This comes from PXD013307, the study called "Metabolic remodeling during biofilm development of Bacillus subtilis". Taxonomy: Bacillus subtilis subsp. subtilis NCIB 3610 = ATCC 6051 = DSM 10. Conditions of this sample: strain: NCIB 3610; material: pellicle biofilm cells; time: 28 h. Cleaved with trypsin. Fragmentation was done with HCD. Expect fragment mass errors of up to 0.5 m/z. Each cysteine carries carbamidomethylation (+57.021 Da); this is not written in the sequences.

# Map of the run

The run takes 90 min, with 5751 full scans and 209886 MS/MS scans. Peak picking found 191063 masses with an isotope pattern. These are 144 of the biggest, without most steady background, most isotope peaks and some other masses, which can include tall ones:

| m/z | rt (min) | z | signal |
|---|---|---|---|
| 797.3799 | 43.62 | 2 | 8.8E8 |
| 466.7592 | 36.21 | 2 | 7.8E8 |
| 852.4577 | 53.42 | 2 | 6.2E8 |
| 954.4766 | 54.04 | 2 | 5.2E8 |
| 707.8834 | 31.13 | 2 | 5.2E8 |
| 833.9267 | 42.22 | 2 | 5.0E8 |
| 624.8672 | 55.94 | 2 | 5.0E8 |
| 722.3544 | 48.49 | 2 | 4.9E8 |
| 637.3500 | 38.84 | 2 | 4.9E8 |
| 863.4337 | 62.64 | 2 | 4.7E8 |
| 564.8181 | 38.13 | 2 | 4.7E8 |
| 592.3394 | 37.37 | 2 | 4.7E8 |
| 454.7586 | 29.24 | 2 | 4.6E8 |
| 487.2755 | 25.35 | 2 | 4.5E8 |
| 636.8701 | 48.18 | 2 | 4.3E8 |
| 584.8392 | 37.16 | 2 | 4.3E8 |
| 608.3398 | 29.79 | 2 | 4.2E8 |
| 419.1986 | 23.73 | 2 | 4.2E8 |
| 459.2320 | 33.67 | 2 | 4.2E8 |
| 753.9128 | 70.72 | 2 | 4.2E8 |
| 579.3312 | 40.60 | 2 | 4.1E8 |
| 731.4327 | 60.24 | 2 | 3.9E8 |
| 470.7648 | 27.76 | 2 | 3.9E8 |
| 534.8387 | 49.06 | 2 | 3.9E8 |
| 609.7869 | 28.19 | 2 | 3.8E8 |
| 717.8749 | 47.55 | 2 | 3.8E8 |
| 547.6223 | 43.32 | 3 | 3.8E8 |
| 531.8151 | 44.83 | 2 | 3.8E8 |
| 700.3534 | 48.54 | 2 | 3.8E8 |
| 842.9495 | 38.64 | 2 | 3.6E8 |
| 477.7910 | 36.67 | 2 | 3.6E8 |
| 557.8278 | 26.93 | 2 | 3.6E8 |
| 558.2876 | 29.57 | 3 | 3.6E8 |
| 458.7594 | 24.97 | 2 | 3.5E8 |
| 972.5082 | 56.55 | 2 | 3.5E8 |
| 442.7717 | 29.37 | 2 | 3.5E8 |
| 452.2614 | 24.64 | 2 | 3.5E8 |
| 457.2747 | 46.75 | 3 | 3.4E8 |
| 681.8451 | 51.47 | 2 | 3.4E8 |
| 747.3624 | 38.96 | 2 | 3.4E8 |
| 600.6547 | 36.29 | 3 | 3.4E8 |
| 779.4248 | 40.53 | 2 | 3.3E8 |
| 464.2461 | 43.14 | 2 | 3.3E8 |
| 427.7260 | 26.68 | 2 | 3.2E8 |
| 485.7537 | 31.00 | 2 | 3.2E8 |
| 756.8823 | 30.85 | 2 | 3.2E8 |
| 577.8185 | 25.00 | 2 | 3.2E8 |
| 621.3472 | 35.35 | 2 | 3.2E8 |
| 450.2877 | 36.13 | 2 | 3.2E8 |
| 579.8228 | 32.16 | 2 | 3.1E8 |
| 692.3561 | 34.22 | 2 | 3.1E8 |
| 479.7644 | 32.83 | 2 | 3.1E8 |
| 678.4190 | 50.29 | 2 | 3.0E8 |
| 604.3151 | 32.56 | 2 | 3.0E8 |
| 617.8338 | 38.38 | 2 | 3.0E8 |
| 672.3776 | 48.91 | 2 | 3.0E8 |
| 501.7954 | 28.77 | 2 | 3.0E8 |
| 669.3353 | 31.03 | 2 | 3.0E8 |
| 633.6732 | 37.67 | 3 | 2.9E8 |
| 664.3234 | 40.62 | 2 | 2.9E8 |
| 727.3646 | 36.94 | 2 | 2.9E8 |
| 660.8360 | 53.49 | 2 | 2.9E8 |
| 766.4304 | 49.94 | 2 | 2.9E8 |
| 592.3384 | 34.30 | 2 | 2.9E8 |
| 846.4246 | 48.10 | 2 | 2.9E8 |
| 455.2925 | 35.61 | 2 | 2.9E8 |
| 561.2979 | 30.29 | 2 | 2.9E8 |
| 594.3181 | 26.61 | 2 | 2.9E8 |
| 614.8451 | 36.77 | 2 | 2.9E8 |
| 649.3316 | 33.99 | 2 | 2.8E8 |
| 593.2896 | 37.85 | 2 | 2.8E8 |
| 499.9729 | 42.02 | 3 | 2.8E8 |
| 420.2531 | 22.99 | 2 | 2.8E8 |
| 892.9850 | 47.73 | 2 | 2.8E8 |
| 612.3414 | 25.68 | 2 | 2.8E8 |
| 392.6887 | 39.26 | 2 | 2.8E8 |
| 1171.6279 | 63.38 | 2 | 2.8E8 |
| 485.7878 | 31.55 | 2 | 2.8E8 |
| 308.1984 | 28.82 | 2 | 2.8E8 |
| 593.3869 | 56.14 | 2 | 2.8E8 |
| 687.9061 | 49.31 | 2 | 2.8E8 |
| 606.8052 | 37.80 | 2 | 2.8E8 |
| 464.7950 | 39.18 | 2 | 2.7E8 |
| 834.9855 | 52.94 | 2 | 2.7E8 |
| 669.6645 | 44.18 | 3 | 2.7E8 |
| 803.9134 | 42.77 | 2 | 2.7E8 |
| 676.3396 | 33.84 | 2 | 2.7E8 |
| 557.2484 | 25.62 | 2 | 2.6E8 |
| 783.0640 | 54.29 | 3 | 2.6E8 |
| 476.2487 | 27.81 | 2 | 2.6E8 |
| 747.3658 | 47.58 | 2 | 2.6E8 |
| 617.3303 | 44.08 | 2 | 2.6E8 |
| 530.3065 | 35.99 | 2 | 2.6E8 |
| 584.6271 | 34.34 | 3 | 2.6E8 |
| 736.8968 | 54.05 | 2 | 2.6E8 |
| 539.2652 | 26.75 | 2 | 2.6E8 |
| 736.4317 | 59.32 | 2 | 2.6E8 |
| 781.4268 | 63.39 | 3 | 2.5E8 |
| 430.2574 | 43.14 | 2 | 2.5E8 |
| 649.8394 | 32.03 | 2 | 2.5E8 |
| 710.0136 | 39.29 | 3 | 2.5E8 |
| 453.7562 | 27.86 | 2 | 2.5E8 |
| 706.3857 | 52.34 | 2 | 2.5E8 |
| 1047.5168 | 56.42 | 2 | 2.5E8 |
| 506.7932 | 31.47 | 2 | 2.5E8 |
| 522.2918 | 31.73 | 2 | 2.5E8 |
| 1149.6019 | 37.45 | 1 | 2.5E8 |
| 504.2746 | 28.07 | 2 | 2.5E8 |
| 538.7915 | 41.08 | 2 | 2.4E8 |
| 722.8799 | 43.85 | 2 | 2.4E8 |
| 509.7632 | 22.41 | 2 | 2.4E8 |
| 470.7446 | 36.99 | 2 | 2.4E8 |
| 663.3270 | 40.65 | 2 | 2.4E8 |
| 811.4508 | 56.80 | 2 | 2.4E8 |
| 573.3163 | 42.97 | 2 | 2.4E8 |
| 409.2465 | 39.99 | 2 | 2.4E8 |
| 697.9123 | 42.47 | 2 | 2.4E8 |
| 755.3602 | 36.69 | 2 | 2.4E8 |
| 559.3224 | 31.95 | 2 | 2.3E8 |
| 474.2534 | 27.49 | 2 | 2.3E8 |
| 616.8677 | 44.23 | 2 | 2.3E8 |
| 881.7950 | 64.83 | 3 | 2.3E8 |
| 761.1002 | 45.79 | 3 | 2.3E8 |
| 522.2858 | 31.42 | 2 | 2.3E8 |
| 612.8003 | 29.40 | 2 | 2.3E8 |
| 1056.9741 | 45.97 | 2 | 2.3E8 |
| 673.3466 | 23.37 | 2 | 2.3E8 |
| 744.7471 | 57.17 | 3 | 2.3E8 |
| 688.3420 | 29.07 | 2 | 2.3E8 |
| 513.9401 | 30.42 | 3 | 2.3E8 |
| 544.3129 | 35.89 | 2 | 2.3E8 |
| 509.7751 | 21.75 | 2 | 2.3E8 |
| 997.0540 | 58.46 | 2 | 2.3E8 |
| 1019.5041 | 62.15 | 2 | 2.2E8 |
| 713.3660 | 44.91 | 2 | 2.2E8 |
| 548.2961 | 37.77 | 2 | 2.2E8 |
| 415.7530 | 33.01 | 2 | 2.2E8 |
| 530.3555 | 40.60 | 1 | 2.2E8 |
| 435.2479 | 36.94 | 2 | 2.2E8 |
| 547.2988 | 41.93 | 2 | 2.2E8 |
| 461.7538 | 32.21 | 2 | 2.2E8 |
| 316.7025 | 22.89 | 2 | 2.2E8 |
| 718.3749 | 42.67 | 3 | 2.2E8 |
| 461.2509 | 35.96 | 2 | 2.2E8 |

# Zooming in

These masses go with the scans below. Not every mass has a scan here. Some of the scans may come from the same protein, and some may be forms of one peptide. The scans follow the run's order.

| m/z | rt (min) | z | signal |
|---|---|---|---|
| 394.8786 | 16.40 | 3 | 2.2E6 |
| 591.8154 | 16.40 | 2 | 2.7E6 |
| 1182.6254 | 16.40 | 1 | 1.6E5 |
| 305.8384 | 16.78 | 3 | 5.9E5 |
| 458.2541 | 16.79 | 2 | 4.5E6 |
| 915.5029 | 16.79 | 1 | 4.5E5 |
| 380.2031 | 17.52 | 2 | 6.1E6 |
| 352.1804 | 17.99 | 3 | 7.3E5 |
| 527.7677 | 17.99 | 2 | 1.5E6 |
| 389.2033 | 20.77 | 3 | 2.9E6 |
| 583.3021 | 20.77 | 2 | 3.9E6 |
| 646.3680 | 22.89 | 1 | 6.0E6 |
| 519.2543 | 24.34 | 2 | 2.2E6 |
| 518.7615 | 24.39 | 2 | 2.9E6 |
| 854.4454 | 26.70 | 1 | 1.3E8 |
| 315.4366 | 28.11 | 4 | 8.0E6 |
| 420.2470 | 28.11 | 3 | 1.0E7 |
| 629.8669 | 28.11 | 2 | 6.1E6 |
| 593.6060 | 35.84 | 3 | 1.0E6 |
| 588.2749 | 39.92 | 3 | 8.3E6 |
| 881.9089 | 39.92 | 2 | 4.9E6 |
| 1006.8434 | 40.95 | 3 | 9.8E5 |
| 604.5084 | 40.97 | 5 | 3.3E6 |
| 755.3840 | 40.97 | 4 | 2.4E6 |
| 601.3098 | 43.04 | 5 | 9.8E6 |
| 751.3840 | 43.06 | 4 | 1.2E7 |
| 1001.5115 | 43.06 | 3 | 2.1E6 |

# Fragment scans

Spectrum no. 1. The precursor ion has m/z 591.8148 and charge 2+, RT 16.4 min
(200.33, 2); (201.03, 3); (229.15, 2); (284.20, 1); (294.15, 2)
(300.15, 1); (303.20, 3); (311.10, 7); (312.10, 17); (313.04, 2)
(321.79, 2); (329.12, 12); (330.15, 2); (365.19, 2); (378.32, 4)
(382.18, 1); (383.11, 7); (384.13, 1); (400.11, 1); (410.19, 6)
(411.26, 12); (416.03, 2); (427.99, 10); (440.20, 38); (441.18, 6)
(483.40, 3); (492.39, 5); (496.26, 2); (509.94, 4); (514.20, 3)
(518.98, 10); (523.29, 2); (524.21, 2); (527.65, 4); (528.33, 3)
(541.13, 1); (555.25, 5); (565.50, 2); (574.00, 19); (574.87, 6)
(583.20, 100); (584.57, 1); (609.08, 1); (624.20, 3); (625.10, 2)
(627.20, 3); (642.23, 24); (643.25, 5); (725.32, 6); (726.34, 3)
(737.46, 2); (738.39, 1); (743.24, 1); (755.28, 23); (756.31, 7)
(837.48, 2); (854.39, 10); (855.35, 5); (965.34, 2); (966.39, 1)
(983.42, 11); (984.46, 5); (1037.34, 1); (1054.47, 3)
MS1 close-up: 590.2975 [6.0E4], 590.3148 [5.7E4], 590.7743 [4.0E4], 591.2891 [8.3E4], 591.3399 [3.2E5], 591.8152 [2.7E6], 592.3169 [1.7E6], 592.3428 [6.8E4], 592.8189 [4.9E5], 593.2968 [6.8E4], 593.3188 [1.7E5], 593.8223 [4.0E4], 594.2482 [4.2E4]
Rank 1: QAEVISDHRK (confidence 99%)
Protein: Transcriptional repressor SdpR (sdpR, O32242)
Assigned peaks:
583.20 parent-18(2+)
440.20 y3
642.23 y5
755.28 y6
312.10 b3-17
329.12 b3
983.42 y8
518.98 y9-18(2+) or b9(2+)
854.39 y7
427.99 b4 or y7(2+)
756.31 y6 isotope
311.10 b3-18
410.19 b4-18
725.32 b7-18
441.18 y3 isotope
643.25 y5 isotope
555.25 y4
855.35 y7 isotope
984.46 y8 isotope
527.65 y9(2+)
303.20 y2
1054.47 y9
624.20 y5-18
524.21 b5-17
737.46 y6-18
523.29 b5-18
743.24 b7

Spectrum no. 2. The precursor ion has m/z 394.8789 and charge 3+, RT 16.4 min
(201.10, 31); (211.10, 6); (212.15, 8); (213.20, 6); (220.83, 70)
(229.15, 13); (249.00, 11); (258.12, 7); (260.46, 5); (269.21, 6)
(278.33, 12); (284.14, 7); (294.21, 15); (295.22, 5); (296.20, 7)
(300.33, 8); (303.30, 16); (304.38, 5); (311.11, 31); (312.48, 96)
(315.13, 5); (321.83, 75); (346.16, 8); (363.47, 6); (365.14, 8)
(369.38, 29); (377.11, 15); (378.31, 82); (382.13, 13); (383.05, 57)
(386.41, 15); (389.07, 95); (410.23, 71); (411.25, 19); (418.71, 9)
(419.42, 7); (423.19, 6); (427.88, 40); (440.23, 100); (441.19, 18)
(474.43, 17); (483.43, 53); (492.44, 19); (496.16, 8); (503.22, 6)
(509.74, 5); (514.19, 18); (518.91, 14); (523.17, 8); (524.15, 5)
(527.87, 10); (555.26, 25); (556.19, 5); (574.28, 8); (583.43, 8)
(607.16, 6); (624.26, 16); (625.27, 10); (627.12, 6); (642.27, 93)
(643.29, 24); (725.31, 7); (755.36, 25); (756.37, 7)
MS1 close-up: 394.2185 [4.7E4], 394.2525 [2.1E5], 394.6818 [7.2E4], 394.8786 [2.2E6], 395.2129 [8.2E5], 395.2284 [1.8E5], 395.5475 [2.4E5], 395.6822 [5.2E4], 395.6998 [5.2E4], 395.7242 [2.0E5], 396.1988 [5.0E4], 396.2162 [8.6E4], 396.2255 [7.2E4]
Same neutral mass as scan 1, at another charge and at about the same time. Shared peaks include that scan's y2, y3, y4, y5, y6 and y9(2+).
Rank 1: QAEVISDHRK (confidence 99%)
Protein: Transcriptional repressor SdpR (sdpR, O32242)
Assigned peaks:
440.23 y3
389.07 parent-18(3+)
642.27 y5
378.31 y6(2+)
321.83 y5(2+)
220.83 y3(2+)
427.88 y7(2+)
311.11 b3-18
555.26 y4
755.36 y6
643.29 y5 isotope
492.44 y8(2+)
441.19 y3 isotope
303.30 y2
624.26 y5-18
518.91 b9(2+) or y9-18(2+)
278.33 y4(2+)
527.87 y9(2+)
725.31 b7-18
756.37 y6 isotope
423.19 y3-17
556.19 y4 isotope
509.74 b9-18(2+)

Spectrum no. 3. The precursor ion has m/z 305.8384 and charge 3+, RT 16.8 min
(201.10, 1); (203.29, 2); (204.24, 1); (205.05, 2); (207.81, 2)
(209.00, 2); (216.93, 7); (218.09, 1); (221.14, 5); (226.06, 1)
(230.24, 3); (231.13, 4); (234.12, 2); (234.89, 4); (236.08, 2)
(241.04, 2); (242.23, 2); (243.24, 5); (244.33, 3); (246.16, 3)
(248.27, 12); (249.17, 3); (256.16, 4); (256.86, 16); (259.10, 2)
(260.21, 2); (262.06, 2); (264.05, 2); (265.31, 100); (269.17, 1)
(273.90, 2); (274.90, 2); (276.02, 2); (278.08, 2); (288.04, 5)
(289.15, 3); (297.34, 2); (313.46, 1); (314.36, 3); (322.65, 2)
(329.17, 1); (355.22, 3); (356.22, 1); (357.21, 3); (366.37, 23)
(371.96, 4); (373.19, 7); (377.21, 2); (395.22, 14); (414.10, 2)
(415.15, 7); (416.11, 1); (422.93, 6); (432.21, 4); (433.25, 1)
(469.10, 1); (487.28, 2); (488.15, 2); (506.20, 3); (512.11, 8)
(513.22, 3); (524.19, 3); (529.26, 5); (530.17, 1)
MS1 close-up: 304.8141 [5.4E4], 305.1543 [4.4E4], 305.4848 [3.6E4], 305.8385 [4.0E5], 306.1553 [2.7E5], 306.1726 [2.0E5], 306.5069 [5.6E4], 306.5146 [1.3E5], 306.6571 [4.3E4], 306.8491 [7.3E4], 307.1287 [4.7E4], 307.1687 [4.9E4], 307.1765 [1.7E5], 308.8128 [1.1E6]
Rank 1: AISDPTRR (confidence 98%)
Protein: Transcriptional repressor SdpR (sdpR, O32242)
Assigned peaks:
265.31 y4(2+)
366.37 y6(2+)
529.26 y4
432.21 y3
530.17 y4 isotope
433.25 y3 isotope

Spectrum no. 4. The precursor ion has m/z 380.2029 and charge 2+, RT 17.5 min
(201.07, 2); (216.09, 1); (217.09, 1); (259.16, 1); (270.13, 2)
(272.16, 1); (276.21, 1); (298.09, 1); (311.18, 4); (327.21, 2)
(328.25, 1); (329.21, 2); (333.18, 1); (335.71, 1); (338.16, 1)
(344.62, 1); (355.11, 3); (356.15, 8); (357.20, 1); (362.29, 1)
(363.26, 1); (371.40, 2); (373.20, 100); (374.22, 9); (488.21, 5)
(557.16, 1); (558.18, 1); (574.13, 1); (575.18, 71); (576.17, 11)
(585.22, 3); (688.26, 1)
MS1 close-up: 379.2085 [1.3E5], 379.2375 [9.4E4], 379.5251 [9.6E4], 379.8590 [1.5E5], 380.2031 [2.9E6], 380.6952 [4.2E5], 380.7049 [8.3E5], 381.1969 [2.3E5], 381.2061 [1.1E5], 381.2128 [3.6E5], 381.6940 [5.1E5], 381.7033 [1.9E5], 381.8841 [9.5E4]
Rank 1: AISDPTR (confidence 50%); ALSDPTR (confidence 50%)
Protein: Transcriptional repressor SdpR (sdpR, O32242) (or a close relative)
Assigned peaks under the best match:
373.20 y3
575.18 y5
576.17 y5 isotope
374.22 y3 isotope
356.15 y3-17
488.21 y4
585.22 b6
355.11 y3-18
371.40 parent-18(2+)
357.20 y3-17 isotope

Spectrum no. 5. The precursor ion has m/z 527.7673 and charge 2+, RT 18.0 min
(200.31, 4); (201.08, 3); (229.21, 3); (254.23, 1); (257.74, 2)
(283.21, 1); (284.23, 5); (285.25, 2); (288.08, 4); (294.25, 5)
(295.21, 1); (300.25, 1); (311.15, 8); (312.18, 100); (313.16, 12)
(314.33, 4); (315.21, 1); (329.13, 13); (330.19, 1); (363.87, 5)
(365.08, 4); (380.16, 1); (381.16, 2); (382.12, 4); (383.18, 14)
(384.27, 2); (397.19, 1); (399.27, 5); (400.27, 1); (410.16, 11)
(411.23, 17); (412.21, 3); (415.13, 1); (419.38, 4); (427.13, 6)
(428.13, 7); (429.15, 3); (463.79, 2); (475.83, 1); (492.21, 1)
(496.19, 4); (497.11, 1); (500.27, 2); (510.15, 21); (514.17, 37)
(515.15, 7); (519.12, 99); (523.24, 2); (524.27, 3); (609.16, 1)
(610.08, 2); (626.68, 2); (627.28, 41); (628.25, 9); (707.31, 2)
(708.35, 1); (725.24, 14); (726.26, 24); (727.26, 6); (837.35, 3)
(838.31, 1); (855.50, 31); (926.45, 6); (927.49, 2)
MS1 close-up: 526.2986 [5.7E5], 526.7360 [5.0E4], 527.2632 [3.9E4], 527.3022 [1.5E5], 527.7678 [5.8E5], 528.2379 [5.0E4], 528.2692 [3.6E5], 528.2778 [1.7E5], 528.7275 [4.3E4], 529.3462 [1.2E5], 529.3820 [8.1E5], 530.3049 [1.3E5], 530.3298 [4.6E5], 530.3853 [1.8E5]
Against scan 2, the neutral mass is about 128.09 Da lighter. Shifted by that mass: scan 2's y3 to 312.18 (y2 here), y4 to 427.13 (y3 here), y5 to 514.17 (y4 here), y6 to 627.28 (y5 here).
Rank 1: QAEVISDHR (confidence 99%)
Protein: Transcriptional repressor SdpR (sdpR, O32242)
Assigned peaks:
312.18 y2
519.12 parent-18(2+)
627.28 y5
514.17 y4
855.50 y7
726.26 y6 or b7-17
411.23 b4-17
725.24 b7-18
329.13 b3
410.16 b4-18 or y3-17
311.15 b3-18
515.15 y4 isotope
428.13 b4
427.13 y3
926.45 y8
496.19 y4-18
524.27 b5-17
412.21 b4-17 isotope
429.15 b4 isotope
837.35 y7-18
927.49 y8 isotope
523.24 b5-18

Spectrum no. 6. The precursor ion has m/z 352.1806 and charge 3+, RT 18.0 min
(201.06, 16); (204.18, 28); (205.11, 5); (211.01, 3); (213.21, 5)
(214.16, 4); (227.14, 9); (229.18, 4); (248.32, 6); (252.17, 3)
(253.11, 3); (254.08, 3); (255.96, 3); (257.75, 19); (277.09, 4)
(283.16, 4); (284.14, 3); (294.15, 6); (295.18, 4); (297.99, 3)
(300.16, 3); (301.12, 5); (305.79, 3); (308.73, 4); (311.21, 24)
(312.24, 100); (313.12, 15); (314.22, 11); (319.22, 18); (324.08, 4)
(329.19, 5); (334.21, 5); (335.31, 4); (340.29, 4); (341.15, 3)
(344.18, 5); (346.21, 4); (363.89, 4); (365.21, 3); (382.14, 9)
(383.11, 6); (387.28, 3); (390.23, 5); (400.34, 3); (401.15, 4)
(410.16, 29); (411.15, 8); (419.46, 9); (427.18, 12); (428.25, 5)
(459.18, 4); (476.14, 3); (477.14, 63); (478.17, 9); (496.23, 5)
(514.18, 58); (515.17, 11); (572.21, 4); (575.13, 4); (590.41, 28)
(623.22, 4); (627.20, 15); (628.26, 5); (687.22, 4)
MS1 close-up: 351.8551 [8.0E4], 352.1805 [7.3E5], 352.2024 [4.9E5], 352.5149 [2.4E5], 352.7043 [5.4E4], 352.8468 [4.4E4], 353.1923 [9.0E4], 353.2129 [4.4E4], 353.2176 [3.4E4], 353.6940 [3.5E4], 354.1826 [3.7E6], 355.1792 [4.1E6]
The same neutral mass as scan 5, in a different charge state and at about the same time. The peaks in common include that scan's b3, y2, y3, y4 and y5.
Rank 1: QAEVISDHR (confidence 99%)
Protein: Transcriptional repressor SdpR (sdpR, O32242)
Assigned peaks:
312.24 y2
514.18 y4
410.16 y3-17 or b4-18
311.21 b3-18
257.75 y4(2+)
627.20 y5
427.18 y3
515.17 y4 isotope
329.19 b3
301.12 a3

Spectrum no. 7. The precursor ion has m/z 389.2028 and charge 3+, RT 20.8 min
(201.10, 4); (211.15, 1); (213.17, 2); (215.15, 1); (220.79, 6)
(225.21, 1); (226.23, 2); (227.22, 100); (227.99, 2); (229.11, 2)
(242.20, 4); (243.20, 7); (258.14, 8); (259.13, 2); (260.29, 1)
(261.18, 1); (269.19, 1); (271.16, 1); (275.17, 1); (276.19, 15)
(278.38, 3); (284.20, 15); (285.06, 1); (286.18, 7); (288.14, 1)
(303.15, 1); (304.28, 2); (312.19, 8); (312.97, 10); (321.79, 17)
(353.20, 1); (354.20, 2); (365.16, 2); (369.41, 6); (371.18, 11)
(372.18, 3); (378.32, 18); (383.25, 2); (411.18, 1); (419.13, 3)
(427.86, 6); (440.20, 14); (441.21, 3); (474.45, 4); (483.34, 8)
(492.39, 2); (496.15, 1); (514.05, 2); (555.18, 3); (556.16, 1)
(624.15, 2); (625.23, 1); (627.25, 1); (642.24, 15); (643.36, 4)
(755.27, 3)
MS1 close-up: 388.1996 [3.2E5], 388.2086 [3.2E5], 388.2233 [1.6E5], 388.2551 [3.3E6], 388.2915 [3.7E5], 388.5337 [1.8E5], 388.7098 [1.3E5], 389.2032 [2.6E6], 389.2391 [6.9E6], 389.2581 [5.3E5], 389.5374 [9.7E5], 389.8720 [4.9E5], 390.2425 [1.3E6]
Against scan 2, this peptide measures about 17.03 Da lighter. Recurring here: that scan's y3, y3(2+), y4, y5, y5(2+), y6, y6(2+) and y7(2+).
Rank 1: (pyro)-QAEVISDHRK (confidence 99%)
Protein: Transcriptional repressor SdpR (sdpR, O32242)
Assigned peaks:
378.32 y6(2+)
321.79 y5(2+)
284.20 a3
642.24 y5
440.20 y3
312.97 y5-18(2+) or y5-17(2+)
483.34 y8-18(2+)
312.19 b3
286.18 y2-17
220.79 y3(2+)
427.86 y7(2+)
643.36 y5 isotope
555.18 y4
441.21 y3 isotope
755.27 y6
556.16 y4 isotope

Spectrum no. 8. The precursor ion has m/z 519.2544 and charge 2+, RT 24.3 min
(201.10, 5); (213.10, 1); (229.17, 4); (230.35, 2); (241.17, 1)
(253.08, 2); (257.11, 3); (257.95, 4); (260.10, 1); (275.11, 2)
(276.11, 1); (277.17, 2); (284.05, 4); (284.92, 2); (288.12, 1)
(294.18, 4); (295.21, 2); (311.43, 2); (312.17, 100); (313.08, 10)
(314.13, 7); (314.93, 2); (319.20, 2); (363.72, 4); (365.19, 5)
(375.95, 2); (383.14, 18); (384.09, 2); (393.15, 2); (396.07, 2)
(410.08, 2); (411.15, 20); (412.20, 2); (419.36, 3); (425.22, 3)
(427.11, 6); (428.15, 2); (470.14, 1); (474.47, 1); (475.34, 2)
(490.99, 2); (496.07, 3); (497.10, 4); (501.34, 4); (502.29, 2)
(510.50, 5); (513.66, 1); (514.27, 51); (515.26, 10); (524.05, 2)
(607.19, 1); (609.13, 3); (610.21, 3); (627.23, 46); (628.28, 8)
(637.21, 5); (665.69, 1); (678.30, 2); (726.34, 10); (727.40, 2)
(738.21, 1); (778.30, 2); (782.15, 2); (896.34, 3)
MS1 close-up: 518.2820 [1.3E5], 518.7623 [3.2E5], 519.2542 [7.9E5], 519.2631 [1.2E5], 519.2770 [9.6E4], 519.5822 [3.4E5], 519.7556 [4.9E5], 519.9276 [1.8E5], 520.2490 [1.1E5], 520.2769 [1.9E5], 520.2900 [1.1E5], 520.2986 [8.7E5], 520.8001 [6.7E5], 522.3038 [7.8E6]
Compared with scan 6, the neutral mass is about 17.03 Da lighter. Shared peaks include scan 6's y2, y3, y4 and y5.
Rank 1: (pyro)-QAEVISDHR (confidence 99%)
Protein: Transcriptional repressor SdpR (sdpR, O32242)
Assigned peaks:
312.17 y2
514.27 y4
627.23 y5
411.15 b4
383.14 a4
515.26 y4 isotope
726.34 y6 or b7
628.28 y5 isotope
427.11 y3
284.05 a3
363.72 y6(2+)
497.10 y4-17
393.15 b4-18
412.20 b4 isotope

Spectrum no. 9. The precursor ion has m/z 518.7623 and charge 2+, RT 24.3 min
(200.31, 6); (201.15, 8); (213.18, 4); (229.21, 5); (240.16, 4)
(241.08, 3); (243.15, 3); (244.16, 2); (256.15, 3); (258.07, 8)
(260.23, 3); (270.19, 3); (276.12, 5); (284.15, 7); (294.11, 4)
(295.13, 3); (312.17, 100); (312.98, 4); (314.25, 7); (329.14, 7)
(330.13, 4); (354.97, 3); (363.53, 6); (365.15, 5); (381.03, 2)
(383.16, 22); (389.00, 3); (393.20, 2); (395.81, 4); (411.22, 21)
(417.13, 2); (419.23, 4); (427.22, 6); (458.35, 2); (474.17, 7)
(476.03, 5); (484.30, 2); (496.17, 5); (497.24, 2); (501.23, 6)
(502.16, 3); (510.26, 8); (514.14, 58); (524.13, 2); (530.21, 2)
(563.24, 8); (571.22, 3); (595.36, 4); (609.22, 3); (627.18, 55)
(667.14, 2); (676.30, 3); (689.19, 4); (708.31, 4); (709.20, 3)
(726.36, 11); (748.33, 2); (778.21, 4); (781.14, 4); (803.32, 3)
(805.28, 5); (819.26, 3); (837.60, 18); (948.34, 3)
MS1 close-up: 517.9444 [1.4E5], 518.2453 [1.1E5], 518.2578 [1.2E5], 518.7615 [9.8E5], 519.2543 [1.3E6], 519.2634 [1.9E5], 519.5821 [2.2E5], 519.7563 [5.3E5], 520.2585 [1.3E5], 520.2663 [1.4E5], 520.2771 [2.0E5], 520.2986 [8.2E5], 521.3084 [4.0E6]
Rank 1: unknown

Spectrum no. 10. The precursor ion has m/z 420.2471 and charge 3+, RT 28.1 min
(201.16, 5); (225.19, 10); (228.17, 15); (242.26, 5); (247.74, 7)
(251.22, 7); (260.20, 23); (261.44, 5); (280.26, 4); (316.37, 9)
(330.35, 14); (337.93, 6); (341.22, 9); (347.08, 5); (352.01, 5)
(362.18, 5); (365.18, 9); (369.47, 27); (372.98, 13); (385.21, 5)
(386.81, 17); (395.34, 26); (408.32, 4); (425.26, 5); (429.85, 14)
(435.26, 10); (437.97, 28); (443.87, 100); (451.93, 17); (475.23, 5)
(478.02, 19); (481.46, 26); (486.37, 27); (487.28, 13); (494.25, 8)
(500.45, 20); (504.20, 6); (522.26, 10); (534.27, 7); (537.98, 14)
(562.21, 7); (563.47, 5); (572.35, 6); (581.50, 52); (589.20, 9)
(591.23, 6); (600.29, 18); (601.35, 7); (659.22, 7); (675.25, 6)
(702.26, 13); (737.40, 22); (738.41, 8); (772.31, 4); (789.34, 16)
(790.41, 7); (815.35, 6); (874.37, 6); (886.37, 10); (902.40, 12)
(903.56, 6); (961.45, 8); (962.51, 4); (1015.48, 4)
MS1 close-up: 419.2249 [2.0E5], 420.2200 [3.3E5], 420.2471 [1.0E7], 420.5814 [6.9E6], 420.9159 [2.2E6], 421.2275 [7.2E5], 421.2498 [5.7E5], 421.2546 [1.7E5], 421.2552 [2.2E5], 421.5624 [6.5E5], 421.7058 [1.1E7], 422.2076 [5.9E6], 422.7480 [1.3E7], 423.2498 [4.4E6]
Rank 1: PSISHHLNILK (confidence 99%)
Protein: Transcriptional repressor SdpR (sdpR, O32242)
Assigned peaks:
443.87 b8(2+)
581.50 y10(2+)
437.97 y7(2+)
369.47 y6(2+)
481.46 y8(2+)
260.20 y2
737.40 y6
500.45 b9(2+)
600.29 y5
386.81 b7(2+)
330.35 b6(2+)
537.98 y9(2+)
372.98 y3
522.26 b5
886.37 b8
961.45 y8
738.41 y6 isotope
601.35 y5 isotope
659.22 b6
874.37 y7
504.20 b5-18
385.21 b4
962.51 y8 isotope
772.31 b7

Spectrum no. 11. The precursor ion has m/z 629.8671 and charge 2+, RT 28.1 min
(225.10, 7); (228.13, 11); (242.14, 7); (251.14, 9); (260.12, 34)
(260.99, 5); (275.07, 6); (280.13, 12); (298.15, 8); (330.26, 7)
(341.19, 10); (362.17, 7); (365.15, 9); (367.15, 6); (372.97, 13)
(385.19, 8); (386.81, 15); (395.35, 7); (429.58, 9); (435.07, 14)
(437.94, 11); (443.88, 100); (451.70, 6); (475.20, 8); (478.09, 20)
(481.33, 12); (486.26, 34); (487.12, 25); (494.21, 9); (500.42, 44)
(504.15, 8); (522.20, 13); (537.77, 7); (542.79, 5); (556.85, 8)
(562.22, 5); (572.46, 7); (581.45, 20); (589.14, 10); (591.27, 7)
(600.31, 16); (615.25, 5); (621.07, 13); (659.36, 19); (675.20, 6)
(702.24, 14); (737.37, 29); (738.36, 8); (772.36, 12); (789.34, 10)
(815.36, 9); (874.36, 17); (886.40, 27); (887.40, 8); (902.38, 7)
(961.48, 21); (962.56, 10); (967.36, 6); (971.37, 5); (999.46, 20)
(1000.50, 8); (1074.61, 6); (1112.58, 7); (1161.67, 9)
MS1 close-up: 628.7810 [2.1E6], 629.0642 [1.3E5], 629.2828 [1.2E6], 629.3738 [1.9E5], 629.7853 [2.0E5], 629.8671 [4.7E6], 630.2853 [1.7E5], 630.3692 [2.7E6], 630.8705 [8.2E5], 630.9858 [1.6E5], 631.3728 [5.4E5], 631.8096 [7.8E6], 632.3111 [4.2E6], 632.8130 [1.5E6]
The same neutral mass as scan 10, at another charge and at about the same time. The peaks in common include scan 10's y5, y6, y7, y7(2+), y8, y8(2+), y9(2+) and y10(2+).
Rank 1: PSISHHLNILK (confidence 99%)
Protein: Transcriptional repressor SdpR (sdpR, O32242)
Assigned peaks:
443.88 b8(2+)
500.42 b9(2+)
260.12 y2
737.37 y6
886.40 b8
961.48 y8
581.45 y10(2+)
999.46 b9
659.36 b6
874.36 y7
600.31 y5
386.81 b7(2+)
621.07 parent-18(2+)
522.20 b5
772.36 b7
280.13 b3-18
481.33 y8(2+)
437.94 y7(2+)
962.56 y8 isotope
1161.67 y10
494.21 a5
298.15 b3
556.85 b10(2+)
504.15 b5-18
1000.50 b9 isotope
385.19 b4
887.40 b8 isotope
738.36 y6 isotope
537.77 y9(2+)
1112.58 b10
242.14 y2-18
1074.61 y9
367.15 b4-18
971.37 a9

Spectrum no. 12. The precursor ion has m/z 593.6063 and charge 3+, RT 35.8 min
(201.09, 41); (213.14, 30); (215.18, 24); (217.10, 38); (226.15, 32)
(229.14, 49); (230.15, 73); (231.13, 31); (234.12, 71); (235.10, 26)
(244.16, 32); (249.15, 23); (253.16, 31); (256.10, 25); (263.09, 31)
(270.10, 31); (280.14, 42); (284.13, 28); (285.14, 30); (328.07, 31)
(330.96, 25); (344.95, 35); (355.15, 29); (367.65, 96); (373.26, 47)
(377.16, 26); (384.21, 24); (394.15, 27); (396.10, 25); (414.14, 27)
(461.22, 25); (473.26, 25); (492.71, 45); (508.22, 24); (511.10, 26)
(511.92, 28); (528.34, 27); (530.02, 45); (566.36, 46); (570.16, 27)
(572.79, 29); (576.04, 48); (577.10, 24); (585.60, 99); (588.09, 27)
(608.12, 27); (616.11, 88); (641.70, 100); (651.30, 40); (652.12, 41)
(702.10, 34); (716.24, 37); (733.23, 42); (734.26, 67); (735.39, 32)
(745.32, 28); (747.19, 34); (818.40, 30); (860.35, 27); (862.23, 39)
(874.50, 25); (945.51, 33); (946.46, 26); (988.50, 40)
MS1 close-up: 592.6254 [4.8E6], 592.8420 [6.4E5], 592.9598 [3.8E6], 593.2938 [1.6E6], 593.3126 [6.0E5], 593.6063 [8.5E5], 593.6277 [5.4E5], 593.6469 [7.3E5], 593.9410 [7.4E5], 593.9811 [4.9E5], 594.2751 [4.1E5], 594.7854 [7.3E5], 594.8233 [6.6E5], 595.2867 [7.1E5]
Rank 1: GGDM(ox)TAGDIAEHFNISK (confidence 99%)
Protein: Transcriptional repressor SdpR (sdpR, O32242)
Assigned peaks:
616.11 y11(2+)
230.15 b3
234.12 y2
530.02 y9(2+)
651.30 y12(2+)
702.10 y13(2+)
945.51 y8
745.32 y6
608.12 y5
377.16 b4
473.26 y8(2+)
461.22 y4
874.50 y7

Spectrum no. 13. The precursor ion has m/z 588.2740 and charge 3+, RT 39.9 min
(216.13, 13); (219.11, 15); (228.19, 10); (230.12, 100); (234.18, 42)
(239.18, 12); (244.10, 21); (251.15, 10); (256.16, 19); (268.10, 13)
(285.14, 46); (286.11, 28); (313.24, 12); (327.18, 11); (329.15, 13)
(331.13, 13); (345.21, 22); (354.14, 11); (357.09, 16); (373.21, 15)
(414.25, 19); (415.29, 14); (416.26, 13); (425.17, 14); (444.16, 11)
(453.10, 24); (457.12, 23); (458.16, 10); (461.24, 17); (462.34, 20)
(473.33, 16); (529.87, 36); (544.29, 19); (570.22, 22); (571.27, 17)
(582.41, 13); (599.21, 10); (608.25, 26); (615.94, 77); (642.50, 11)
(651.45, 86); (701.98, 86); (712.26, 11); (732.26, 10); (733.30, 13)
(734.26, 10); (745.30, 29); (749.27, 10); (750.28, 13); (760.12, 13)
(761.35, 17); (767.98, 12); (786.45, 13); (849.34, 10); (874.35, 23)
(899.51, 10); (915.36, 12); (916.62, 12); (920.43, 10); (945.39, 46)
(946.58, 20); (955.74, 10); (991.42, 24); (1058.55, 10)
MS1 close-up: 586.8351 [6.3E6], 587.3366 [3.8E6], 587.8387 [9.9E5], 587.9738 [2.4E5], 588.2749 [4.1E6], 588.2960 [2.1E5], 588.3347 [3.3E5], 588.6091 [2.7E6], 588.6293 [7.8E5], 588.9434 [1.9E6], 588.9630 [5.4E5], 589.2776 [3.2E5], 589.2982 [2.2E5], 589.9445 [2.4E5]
Against scan 12, this peptide measures about 16.00 Da lighter. Recurring here: that scan's y6, y7, y8, y8(2+), y9(2+), y11(2+), y12(2+) and y13(2+).
Rank 1: GGDMTAGDIAEHFNISK (confidence 99%)
Protein: Transcriptional repressor SdpR (sdpR, O32242)
Assigned peaks:
230.12 b3
651.45 y12(2+)
701.98 y13(2+)
615.94 y11(2+)
945.39 y8
234.18 y2
529.87 y9(2+)
745.30 y6
608.25 y5
874.35 y7
946.58 y8 isotope
461.24 y4
473.33 y8(2+)
373.21 y6(2+)
329.15 y3-18
582.41 parent-18(3+)
444.16 y4-17 or b5-18
1058.55 y9

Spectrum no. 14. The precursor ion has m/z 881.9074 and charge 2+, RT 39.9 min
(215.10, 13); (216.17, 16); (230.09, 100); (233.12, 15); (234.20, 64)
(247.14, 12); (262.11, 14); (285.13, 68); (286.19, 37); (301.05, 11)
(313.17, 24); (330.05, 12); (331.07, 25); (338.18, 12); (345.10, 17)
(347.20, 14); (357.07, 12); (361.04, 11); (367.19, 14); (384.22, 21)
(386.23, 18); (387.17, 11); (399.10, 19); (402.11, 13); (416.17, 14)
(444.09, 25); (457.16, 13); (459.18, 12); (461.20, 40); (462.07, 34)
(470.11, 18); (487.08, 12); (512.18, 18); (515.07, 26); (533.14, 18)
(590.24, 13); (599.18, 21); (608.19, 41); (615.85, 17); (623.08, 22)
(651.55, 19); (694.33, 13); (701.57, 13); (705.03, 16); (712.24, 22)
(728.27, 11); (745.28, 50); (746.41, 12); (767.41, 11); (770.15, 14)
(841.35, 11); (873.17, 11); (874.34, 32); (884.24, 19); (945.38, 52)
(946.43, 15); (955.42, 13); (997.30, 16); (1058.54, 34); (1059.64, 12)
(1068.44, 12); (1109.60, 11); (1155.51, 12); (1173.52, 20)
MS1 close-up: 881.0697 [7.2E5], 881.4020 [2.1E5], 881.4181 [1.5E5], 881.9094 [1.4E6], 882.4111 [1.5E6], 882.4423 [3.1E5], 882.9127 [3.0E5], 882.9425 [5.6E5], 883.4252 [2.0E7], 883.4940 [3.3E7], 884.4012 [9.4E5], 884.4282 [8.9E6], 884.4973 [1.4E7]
Same neutral mass as scan 13, at another charge and at about the same time. Shared peaks include scan 13's y2, y4, y5, y6, y7, y8, y9 and y11(2+).
Rank 1: GGDMTAGDIAEHFNISK (confidence 99%)
Protein: Transcriptional repressor SdpR (sdpR, O32242)
Assigned peaks:
230.09 b3
234.20 y2
945.38 y8
745.28 y6
608.19 y5
461.20 y4
1058.54 y9
874.34 y7
515.07 b6-18
444.09 b5-18
1173.52 y10
533.14 b6
615.85 y11(2+)
946.43 y8 isotope
347.20 y3
590.24 b7 or y5-18
1059.64 y9 isotope
1155.51 b12 or y10-18
746.41 y6 isotope
361.04 b4
728.27 y6-17
767.41 y14(2+)

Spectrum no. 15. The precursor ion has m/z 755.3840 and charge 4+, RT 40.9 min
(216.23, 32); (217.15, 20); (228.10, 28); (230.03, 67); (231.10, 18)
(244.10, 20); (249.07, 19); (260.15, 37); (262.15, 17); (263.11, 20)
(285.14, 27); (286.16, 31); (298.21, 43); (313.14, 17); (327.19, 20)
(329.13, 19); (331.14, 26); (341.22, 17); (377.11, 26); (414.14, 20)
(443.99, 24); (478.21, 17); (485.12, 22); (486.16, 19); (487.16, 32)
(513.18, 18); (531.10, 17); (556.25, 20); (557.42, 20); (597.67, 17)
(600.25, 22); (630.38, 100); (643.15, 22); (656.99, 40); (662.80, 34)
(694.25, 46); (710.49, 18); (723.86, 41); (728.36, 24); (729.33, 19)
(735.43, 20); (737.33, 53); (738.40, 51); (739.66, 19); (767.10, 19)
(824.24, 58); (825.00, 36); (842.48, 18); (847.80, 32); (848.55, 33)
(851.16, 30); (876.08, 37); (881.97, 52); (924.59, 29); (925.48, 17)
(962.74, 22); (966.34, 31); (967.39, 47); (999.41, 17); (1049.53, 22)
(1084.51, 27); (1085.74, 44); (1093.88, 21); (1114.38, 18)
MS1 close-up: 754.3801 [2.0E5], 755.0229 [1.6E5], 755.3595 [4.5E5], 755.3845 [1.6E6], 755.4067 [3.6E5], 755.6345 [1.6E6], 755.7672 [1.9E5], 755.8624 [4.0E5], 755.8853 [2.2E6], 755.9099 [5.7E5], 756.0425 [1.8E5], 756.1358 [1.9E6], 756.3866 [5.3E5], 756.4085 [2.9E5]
Compared with scan 11, the neutral mass is about 1759.79 Da heavier. Shared peaks include scan 11's y2, y5 and y6.
Rank 1: GGDM(ox)TAGDIAEHFNISKPSISHHLNILK (confidence 99%)
Protein: Transcriptional repressor SdpR (sdpR, O32242)
Assigned peaks:
230.03 b3
824.24 y22(3+)
737.33 y6
260.15 y2
487.16 y4
847.80 y23(3+)
851.16 y15(2+)
924.59 y16(2+)
377.11 b4
600.25 y5
244.10 y4(2+)
478.21 b5
531.10 b6-18

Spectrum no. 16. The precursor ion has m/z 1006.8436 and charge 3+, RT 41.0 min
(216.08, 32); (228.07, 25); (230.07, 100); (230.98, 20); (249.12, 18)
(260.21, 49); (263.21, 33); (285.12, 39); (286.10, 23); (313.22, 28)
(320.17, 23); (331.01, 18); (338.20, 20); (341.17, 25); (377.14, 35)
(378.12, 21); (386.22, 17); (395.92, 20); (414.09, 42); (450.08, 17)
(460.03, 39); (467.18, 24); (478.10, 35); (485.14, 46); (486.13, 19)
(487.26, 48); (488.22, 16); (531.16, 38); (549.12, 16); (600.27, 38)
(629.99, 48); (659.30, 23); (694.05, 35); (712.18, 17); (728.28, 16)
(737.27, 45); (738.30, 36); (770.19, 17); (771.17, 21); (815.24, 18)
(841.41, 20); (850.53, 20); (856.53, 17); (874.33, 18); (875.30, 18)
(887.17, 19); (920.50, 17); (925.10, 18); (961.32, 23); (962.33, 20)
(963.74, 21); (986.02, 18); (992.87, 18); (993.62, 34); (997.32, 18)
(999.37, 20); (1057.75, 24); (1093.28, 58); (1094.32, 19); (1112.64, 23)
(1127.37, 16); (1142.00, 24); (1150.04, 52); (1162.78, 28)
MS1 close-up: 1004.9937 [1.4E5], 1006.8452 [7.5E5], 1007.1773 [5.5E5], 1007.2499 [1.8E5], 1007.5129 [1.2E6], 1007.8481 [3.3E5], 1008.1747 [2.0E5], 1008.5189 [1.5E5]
The same neutral mass as scan 15, at another charge and at about the same time. Shared peaks include that scan's b3, b4, b5, y2, y4, y5 and y6.
Rank 1: GGDM(ox)TAGDIAEHFNISKPSISHHLNILK (confidence 99%)
Protein: Transcriptional repressor SdpR (sdpR, O32242)
Assigned peaks:
230.07 b3
1093.28 y19(2+)
1150.04 y20(2+)
260.21 y2
487.26 y4
629.99 y11(2+)
737.27 y6
460.03 b5-18
600.27 y5
531.16 b6-18
478.10 b5
377.14 b4
694.05 y12(2+)
1142.00 b22(2+)
1057.75 y18(2+)
961.32 y8
874.33 y7
992.87 y17(2+)
856.53 y7-18
450.08 a5
920.50 b18-18(2+) or b26(3+)
488.22 y4 isotope
549.12 b6

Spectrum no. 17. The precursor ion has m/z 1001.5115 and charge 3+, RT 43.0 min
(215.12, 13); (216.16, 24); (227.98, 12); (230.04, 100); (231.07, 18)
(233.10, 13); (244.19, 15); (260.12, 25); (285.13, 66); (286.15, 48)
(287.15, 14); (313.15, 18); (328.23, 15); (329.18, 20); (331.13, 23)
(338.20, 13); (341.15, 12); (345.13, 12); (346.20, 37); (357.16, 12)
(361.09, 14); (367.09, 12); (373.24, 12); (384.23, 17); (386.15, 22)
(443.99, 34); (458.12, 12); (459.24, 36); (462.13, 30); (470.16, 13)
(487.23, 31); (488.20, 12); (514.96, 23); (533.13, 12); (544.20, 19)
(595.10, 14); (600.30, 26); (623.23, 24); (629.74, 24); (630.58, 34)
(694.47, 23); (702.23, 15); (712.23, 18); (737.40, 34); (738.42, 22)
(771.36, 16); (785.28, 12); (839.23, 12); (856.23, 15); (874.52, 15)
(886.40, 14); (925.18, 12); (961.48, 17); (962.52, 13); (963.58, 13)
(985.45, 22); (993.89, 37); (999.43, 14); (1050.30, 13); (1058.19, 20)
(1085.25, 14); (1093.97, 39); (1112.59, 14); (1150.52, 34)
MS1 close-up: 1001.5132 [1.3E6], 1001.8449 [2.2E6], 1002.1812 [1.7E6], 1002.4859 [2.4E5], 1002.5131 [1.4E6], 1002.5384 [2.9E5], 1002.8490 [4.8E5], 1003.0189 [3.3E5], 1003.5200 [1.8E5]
Against scan 15, this peptide measures about 15.99 Da lighter. Recurring here: that scan's b3, y2, y4, y4(2+), y5 and y6. Moved by the same mass: that scan's b4 to 361.09, b5 to 462.13.
Rank 1: GGDMTAGDIAEHFNISKPSISHHLNILK (confidence 90%)
Protein: Transcriptional repressor SdpR (sdpR, O32242)
Assigned peaks:
230.04 b3
737.40 y6
487.23 y4
462.13 b5
600.30 y5
260.12 y2
961.48 y8
874.52 y7
244.19 y4(2+)
361.09 b4
962.52 y8 isotope
373.24 y3
533.13 b6
488.20 y4 isotope

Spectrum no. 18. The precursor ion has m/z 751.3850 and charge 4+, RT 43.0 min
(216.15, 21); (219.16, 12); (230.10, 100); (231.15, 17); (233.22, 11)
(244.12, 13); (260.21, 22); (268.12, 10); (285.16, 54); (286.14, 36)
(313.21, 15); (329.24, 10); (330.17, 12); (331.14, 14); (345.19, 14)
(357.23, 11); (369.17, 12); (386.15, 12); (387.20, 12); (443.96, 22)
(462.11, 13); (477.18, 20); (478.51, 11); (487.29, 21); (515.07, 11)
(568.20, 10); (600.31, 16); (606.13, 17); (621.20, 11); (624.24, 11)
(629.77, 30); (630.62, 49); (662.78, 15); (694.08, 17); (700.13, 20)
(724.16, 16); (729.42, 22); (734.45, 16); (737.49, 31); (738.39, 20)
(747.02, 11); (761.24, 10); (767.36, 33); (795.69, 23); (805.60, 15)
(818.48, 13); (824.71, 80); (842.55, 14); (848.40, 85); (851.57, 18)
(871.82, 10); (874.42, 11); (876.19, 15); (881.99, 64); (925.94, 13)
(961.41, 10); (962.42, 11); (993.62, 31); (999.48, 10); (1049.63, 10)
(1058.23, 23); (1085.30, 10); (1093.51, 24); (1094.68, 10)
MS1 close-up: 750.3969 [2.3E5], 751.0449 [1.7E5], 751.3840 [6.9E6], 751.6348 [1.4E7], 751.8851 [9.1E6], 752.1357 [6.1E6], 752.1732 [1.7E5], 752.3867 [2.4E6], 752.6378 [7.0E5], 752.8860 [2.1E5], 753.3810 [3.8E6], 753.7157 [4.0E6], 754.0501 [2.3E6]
Same neutral mass as scan 17, at another charge and at about the same time. The peaks in common include scan 17's b3, b5, y2, y4, y5, y6, y7 and y8.
Rank 1: GGDMTAGDIAEHFNISKPSISHHLNILK (confidence 90%)
Protein: Transcriptional repressor SdpR (sdpR, O32242)
Assigned peaks:
230.10 b3
737.49 y6
260.21 y2
487.29 y4
694.08 y12(2+)
600.31 y5
462.11 b5
818.48 b9
874.42 y7
747.02 parent-18(4+)
961.41 y8

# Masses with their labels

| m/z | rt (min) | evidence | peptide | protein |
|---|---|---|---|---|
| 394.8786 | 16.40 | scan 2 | QAEVISDHRK | sdpR |
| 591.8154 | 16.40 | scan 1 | QAEVISDHRK | sdpR |
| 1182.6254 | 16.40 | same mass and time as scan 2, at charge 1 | QAEVISDHRK | sdpR |
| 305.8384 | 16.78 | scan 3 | AISDPTRR | sdpR |
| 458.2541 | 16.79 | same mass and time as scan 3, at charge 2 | AISDPTRR | sdpR |
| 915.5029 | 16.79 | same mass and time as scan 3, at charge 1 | AISDPTRR | sdpR |
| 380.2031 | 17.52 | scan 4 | AISDPTR (I or L uncertain) | sdpR (or a close relative) |
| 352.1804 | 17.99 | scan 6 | QAEVISDHR | sdpR |
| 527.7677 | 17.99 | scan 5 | QAEVISDHR | sdpR |
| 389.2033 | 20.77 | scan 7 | (pyro)-QAEVISDHRK | sdpR |
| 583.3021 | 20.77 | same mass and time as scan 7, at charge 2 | (pyro)-QAEVISDHRK | sdpR |
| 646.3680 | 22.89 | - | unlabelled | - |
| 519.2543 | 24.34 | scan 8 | (pyro)-QAEVISDHR | sdpR |
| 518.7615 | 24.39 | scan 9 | unlabelled | - |
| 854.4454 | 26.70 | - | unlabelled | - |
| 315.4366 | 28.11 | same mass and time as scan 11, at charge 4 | PSISHHLNILK | sdpR |
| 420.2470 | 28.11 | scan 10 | PSISHHLNILK | sdpR |
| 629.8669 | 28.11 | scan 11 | PSISHHLNILK | sdpR |
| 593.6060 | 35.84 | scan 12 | GGDM(ox)TAGDIAEHFNISK | sdpR |
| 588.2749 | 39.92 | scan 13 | GGDMTAGDIAEHFNISK | sdpR |
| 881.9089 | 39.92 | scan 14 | GGDMTAGDIAEHFNISK | sdpR |
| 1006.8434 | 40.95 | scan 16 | GGDM(ox)TAGDIAEHFNISKPSISHHLNILK | sdpR |
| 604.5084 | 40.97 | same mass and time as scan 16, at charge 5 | GGDM(ox)TAGDIAEHFNISKPSISHHLNILK | sdpR |
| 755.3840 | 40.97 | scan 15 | GGDM(ox)TAGDIAEHFNISKPSISHHLNILK | sdpR |
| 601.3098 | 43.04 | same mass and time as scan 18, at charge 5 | GGDMTAGDIAEHFNISKPSISHHLNILK | sdpR |
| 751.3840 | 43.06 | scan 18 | GGDMTAGDIAEHFNISKPSISHHLNILK | sdpR |
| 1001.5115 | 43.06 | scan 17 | GGDMTAGDIAEHFNISKPSISHHLNILK | sdpR |

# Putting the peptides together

- Scans 1, 2, 3, 4, 5, 6, 7, 8, 10, 11, 12, 13, 14, 15, 16, 17 and 18: 7 peptides of Transcriptional repressor SdpR (sdpR, O32242). These scans cover residues 7-14 and 22-59 of its 90 residues. 1 of the peptides could also come from a close relative.